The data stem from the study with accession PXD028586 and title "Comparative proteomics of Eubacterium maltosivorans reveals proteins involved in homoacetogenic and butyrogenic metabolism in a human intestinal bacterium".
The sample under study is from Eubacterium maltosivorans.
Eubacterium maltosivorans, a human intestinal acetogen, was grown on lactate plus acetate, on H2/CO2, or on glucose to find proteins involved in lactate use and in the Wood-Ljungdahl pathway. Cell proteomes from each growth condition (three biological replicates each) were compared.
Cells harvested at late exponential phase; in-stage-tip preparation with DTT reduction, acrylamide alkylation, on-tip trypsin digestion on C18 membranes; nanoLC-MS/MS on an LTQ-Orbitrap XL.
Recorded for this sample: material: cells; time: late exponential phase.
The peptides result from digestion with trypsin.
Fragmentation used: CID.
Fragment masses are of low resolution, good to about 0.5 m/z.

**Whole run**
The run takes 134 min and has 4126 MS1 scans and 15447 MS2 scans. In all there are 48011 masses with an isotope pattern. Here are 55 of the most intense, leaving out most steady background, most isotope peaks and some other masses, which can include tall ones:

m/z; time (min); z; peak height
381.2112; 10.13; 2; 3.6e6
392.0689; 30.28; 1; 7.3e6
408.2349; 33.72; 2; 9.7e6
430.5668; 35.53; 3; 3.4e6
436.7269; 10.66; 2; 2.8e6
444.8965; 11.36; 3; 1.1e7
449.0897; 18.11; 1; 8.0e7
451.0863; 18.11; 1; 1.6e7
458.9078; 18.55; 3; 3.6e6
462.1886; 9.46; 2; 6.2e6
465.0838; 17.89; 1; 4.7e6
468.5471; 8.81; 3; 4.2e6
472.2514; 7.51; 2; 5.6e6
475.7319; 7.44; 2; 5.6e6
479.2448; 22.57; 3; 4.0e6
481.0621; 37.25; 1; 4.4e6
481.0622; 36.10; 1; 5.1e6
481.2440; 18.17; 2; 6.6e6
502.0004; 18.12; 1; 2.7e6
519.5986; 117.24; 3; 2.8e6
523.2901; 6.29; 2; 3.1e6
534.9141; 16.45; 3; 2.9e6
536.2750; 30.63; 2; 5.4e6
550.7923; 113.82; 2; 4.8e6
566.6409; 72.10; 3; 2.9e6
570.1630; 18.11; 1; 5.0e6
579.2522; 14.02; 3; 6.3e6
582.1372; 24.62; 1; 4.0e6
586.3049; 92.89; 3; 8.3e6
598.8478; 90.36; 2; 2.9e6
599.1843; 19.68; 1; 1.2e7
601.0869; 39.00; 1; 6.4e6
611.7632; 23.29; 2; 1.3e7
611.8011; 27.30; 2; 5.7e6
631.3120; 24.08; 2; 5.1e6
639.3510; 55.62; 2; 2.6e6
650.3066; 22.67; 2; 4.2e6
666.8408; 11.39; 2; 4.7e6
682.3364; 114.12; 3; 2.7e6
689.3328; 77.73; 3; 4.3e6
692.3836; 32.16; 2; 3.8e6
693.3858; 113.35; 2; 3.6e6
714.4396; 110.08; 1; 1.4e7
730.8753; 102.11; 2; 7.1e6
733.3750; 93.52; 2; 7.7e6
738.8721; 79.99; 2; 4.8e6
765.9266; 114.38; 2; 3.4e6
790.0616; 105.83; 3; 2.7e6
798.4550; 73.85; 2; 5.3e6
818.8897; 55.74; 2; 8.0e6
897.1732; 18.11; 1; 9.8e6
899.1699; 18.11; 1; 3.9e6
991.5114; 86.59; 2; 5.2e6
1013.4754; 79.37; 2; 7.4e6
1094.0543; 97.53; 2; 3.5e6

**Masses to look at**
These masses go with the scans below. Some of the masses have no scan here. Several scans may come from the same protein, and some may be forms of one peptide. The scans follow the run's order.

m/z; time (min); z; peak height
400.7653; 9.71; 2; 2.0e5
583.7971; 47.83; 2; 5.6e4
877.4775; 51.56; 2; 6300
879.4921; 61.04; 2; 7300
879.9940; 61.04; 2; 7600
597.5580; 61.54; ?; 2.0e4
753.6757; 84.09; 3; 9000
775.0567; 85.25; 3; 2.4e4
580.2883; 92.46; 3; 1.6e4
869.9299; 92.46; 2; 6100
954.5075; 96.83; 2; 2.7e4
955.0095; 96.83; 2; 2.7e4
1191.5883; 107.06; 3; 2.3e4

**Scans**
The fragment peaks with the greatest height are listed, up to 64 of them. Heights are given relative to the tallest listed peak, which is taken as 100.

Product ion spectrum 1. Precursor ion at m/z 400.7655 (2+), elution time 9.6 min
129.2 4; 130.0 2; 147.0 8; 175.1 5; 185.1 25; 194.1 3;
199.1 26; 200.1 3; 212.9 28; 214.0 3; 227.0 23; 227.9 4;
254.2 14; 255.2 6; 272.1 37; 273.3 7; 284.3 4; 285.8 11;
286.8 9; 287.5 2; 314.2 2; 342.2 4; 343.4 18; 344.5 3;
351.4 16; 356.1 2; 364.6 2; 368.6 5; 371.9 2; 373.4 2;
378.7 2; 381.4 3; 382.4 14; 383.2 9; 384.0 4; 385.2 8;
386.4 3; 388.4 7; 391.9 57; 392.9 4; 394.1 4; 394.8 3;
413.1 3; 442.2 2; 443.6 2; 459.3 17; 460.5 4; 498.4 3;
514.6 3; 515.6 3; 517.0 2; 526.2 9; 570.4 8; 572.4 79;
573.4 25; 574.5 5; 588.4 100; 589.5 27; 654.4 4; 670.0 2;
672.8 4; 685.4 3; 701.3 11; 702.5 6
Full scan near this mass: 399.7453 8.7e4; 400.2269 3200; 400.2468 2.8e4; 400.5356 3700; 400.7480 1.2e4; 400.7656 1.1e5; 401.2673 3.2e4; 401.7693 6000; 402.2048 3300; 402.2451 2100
Fragment ions: 147.0 [y1]; 185.1 [a2]; 212.9 [b2]; 285.8 [y5-H2O²⁺]; 314.2 [a3]; 351.4 [y6²⁺]; 385.2 [a4]; 388.4 [y3]; 391.9 [p-H2O²⁺]; 413.1 [b4]; 459.3 [y4]; 460.5 [y4 isotope]; 526.2 [b5]; 588.4 [y5]; 589.5 [y5 isotope]; 654.4 [b6]; 701.3 [y6]; 702.5 [y6 isotope]
Possible sequences: {"VLEAIKK": "fairly high"}
From: LacI family transcriptional regulator (CPZ25_001705, A0A4V1GLK2)

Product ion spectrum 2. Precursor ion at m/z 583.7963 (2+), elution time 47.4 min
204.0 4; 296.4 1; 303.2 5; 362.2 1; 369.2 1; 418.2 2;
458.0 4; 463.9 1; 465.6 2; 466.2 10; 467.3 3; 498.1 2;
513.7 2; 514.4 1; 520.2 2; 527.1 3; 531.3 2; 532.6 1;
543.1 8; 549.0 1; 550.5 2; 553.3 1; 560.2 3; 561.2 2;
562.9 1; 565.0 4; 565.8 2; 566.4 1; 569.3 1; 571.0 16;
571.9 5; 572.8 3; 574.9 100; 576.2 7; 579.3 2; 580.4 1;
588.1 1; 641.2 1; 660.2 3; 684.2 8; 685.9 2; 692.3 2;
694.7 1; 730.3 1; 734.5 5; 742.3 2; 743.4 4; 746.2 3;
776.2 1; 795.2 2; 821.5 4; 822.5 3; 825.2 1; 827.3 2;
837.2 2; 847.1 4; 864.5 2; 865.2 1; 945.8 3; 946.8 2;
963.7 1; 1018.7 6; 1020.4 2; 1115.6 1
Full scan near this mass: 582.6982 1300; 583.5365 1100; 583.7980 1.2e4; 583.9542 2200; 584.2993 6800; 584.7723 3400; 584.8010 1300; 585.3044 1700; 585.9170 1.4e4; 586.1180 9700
Fragment ions: 204.0 [y2]; 458.0 [b4-NH3]; 466.2 [y4]; 467.3 [y4 isotope]; 560.2 [a5]; 571.0 [b5-NH3]; 571.9 [b5-NH3 isotope]; 574.9 [p-H2O²⁺]; 579.3 [y5]; 684.2 [b6-NH3]
Possible sequences: {"QC(+71.04)DGIIYVGK": "high"}
From: LacI family transcriptional regulator (CPZ25_001705, A0A4V1GLK2)

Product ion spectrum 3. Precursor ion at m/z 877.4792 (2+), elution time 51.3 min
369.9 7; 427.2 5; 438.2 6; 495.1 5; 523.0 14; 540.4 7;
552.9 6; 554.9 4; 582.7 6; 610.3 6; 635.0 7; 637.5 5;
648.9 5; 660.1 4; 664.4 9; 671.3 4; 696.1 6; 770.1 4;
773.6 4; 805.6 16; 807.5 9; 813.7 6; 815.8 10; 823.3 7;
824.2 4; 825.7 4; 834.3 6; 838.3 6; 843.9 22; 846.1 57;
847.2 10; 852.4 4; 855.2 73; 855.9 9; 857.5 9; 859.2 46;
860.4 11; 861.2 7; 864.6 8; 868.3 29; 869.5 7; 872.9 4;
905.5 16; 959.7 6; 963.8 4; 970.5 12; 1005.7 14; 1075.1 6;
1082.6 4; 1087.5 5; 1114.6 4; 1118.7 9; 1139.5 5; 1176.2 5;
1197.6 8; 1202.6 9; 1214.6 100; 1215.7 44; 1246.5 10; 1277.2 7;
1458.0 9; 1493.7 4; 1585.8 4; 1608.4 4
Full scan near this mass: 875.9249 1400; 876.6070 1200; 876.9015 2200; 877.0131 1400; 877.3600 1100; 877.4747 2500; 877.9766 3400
Fragment ions: 427.2 [b4]; 540.4 [b5]; 637.5 [b6]; 664.4 [y11²⁺]; 868.3 [p-H2O²⁺]; 905.5 [y7]; 1197.6 [y10-NH3]; 1214.6 [y10]; 1215.7 [y10 isotope]
Possible sequences: {"VVNNIPLVNEETKER": "fairly high"}
From: LacI family transcriptional regulator (CPZ25_001705, A0A4V1GLK2)

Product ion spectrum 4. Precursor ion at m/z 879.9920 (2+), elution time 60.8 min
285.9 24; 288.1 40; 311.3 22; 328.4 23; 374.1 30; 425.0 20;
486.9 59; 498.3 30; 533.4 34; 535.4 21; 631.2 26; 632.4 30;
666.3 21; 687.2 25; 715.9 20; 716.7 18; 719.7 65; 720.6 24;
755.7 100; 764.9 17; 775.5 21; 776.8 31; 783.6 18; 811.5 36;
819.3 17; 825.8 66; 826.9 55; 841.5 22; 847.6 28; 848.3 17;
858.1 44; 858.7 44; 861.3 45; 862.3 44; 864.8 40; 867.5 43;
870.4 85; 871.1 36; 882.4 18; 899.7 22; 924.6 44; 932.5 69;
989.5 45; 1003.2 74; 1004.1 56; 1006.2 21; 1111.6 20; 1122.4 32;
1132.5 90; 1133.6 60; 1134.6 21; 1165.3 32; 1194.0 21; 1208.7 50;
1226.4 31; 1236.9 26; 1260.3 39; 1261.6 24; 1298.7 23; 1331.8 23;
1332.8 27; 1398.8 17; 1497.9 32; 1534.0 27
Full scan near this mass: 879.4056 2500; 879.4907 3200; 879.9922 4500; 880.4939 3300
Fragment ions: 328.4 [b3]; 498.3 [b5]; 533.4 [y5]; 631.2 [y12²⁺]; 632.4 [y6]; 666.3 [y13²⁺]; 715.9 [y14²⁺]; 870.4 [p-H2O²⁺]; 932.5 [y9]; 1132.5 [y11]; 1133.6 [y11 isotope]; 1331.8 [y13]
Possible sequences: {"IVDVAKEANVSVATVSR picked at isotope +1": "high"}
From: LacI family transcriptional regulator (CPZ25_001705, A0A4V1GLK2)

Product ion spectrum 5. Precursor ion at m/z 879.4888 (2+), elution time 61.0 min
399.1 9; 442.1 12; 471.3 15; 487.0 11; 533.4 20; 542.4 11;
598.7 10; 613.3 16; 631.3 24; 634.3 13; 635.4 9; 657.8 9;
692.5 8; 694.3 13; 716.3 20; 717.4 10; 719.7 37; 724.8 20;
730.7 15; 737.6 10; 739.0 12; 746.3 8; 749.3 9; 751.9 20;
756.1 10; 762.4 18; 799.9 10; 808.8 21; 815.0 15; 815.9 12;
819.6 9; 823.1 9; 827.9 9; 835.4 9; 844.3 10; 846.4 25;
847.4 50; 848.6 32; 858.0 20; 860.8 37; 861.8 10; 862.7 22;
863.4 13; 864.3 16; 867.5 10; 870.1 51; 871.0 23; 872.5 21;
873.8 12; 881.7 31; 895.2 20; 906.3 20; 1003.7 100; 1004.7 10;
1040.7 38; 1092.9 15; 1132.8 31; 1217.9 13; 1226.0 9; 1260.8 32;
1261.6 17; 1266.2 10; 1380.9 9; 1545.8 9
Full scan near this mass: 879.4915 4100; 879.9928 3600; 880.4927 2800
Fragment ions: 533.4 [y5]; 716.3 [y14²⁺]; 719.7 [y7]; 737.6 [b7-H2O]; 823.1 [y16²⁺]; 870.1 [p-H2O²⁺]; 1003.7 [y10]; 1004.7 [y10 isotope]; 1132.8 [y11]; 1260.8 [y12]; 1261.6 [y12 isotope]; 1380.9 [b14-NH3]; 1545.8 [y15]
Possible sequences: {"IVDVAKEANVSVATVSR": "high"}
From: LacI family transcriptional regulator (CPZ25_001705, A0A4V1GLK2)

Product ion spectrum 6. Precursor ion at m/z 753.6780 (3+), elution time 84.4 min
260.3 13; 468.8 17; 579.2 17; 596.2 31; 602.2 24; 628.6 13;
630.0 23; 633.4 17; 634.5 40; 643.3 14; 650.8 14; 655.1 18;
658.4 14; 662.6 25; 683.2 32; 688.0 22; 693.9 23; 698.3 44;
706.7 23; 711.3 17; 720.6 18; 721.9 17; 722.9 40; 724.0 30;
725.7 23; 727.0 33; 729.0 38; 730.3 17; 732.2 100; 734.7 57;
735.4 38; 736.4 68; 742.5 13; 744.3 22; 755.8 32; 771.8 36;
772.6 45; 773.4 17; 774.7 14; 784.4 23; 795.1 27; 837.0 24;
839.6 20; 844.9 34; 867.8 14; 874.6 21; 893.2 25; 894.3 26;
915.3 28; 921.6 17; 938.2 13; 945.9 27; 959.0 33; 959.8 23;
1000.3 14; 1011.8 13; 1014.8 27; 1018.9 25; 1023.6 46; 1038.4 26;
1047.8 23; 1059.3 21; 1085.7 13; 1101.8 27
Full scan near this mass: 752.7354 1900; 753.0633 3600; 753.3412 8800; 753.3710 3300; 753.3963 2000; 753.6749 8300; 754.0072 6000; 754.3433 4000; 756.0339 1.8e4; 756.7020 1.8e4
Fragment ions: none made
Possible sequences: unknown

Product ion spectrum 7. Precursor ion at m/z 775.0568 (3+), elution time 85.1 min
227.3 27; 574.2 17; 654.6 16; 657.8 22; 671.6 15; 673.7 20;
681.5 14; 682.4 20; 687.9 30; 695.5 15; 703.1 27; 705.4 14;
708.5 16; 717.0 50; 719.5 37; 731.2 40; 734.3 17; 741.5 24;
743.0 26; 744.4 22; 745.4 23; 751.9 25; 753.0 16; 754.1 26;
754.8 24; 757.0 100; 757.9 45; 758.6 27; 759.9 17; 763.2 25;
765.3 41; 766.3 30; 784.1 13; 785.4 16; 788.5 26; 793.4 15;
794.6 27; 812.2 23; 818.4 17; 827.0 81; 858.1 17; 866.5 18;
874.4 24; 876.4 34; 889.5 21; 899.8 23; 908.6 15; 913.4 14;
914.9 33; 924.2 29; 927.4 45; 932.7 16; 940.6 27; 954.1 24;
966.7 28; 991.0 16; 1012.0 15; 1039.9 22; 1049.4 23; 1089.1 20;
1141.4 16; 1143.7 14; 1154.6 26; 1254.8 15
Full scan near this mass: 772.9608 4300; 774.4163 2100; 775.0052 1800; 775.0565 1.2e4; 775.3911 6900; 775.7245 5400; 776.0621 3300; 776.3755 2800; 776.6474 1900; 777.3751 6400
Fragment ions: 574.2 [y5]; 671.6 [y6]; 741.5 [y19³⁺]; 757.0 [y13-H2O²⁺]; 763.2 [b13²⁺]; 793.4 [b7]; 827.0 [b14²⁺]; 866.5 [b15-H2O²⁺]; 874.4 [y15²⁺]; 913.4 [y8]; 940.6 [b8]; 991.0 [y17²⁺]; 1089.1 [b19²⁺]; 1141.4 [y10]; 1254.8 [y11]
Possible sequences: {"TQIPHESFEIIDNQPAENLK": "high"}
From: Uncharacterized protein (CPZ25_007900, A0A4P9C760)

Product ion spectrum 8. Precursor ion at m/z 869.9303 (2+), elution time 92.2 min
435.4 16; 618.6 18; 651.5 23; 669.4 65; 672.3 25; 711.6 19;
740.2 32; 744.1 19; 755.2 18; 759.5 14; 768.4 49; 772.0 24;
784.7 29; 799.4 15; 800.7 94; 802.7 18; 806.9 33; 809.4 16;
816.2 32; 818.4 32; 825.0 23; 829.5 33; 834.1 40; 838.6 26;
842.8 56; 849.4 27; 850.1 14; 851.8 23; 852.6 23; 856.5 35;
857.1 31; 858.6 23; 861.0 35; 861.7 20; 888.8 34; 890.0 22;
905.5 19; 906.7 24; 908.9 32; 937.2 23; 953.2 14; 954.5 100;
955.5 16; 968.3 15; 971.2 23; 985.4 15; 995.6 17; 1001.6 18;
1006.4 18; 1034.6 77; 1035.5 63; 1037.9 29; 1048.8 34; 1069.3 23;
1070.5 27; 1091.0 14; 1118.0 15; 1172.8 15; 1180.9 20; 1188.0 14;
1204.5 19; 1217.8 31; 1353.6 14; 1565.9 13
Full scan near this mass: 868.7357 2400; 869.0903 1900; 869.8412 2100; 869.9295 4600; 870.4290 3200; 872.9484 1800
Fragment ions: 669.4 [y6]; 672.3 [b6]; 768.4 [y7]; 861.0 [p-H2O²⁺]; 954.5 [y8]; 955.5 [y8 isotope]; 1070.5 [b9]
Possible sequences: {"NVTEDLIWVGANDHR": "fairly high"}
From: FprA family A-type flavoprotein (CPZ25_000960, A0A4P9C5U6)

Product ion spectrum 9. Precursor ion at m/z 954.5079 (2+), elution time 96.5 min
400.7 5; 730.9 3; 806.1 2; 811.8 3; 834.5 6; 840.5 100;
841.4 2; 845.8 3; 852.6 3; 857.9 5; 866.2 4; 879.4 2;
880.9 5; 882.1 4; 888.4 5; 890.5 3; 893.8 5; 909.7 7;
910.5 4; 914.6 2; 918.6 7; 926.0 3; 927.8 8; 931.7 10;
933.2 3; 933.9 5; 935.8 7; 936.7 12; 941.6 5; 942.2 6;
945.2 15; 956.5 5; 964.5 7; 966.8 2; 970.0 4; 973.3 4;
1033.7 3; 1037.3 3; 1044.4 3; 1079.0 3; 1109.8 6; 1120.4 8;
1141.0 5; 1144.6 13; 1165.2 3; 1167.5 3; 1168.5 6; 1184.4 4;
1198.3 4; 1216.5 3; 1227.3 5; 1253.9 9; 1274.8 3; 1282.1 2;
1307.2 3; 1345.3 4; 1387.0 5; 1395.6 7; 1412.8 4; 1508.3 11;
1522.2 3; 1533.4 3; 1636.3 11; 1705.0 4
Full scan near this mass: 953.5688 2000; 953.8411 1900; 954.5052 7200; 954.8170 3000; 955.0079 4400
Fragment ions: none made
Possible sequences: no reliable match

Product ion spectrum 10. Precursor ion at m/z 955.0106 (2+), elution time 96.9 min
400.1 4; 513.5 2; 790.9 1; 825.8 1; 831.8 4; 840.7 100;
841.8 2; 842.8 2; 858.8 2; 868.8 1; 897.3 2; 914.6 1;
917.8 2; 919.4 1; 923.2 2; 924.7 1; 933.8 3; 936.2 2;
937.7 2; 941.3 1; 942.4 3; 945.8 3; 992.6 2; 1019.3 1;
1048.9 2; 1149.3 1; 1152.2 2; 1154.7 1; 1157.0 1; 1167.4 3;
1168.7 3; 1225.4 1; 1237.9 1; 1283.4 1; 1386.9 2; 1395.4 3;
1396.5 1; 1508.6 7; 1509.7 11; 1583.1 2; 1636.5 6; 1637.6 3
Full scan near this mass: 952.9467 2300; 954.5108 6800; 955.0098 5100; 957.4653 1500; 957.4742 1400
Fragment ions: 400.1 [y3]; 840.7 [y15²⁺]; 1167.4 [b11]; 1395.4 [b13]; 1396.5 [b13 isotope]; 1508.6 [b14]; 1636.5 [b15]; 1637.6 [b15 isotope]
Possible sequences: {"DIPPVTDTQSLDIIQPR picked at isotope +1": "high"}
From: UPF0182 protein CPZ25_011895 (CPZ25_011895, A0A4P9C8Z3)

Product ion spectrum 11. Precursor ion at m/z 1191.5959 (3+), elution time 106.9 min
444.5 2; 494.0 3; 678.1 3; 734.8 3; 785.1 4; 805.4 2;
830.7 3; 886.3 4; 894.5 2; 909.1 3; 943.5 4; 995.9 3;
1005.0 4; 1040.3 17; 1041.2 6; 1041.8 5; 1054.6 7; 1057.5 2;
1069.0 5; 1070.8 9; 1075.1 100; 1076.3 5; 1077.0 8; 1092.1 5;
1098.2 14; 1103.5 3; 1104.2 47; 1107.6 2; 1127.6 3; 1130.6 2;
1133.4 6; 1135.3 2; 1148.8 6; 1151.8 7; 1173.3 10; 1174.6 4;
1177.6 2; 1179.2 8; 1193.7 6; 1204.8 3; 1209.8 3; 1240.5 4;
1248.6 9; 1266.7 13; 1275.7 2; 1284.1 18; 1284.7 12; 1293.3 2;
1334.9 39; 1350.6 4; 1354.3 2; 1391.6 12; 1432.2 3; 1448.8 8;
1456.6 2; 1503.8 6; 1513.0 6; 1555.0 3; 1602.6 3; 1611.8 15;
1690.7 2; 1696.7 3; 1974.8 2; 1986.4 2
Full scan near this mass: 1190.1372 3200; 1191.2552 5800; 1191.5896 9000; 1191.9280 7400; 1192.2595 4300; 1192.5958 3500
Fragment ions: 678.1 [y12²⁺]; 785.1 [y14²⁺]; 943.5 [y8]; 1040.3 [y9]; 1041.2 [y9 isotope]; 1070.8 [y19²⁺]; 1075.1 [y29³⁺]; 1076.3 [b10]; 1098.2 [y30-H2O³⁺]; 1104.2 [y30³⁺]; 1248.6 [y22²⁺]; 1266.7 [b23²⁺]; 1284.1 [y23²⁺]; 1334.9 [y24²⁺]; 1391.6 [y25²⁺]; 1448.8 [y26²⁺]; 1503.8 [y27-H2O²⁺]; 1513.0 [y27²⁺]; 1611.8 [y29²⁺]
Possible sequences: {"DFSPTQDITAQDIQENEATISNIPINDQKPTK picked at isotope +1": "fairly high"}
From: UPF0182 protein CPZ25_011895 (CPZ25_011895, A0A4P9C8Z3)

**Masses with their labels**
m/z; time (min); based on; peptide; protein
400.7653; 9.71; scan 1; VLEAIKK; LacI family transcriptional regulator (A0A4V1GLK2)
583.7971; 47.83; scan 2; QC(+71.04)DGIIYVGK; LacI family transcriptional regulator (A0A4V1GLK2)
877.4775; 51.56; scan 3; VVNNIPLVNEETKER; LacI family transcriptional regulator (A0A4V1GLK2)
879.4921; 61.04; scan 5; IVDVAKEANVSVATVSR; LacI family transcriptional regulator (A0A4V1GLK2)
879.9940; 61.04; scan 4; IVDVAKEANVSVATVSR picked at isotope +1; LacI family transcriptional regulator (A0A4V1GLK2)
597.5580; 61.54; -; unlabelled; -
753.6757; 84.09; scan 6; unlabelled; -
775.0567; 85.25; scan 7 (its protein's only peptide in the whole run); TQIPHESFEIIDNQPAENLK; Uncharacterized protein (A0A4P9C760) (rests on one peptide)
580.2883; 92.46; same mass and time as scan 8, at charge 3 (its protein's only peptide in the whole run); NVTEDLIWVGANDHR; FprA family A-type flavoprotein (A0A4P9C5U6) (rests on one peptide)
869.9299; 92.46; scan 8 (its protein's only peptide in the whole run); NVTEDLIWVGANDHR; FprA family A-type flavoprotein (A0A4P9C5U6) (rests on one peptide)
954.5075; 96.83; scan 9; unlabelled; -
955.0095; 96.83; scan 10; DIPPVTDTQSLDIIQPR picked at isotope +1; UPF0182 protein CPZ25_011895 (A0A4P9C8Z3)
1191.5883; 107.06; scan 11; DFSPTQDITAQDIQENEATISNIPINDQKPTK picked at isotope +1; UPF0182 protein CPZ25_011895 (A0A4P9C8Z3)

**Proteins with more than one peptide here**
- Scans 1, 2, 3, 4 and 5: 4 peptides of LacI family transcriptional regulator (CPZ25_001705, A0A4V1GLK2). These scans cover residues 5-43 and 116-125 of its 337 residues.
- Scans 10 and 11: 2 peptides of UPF0182 protein CPZ25_011895 (CPZ25_011895, A0A4P9C8Z3). These scans cover residues 340-371 and 455-471 of its 924 residues.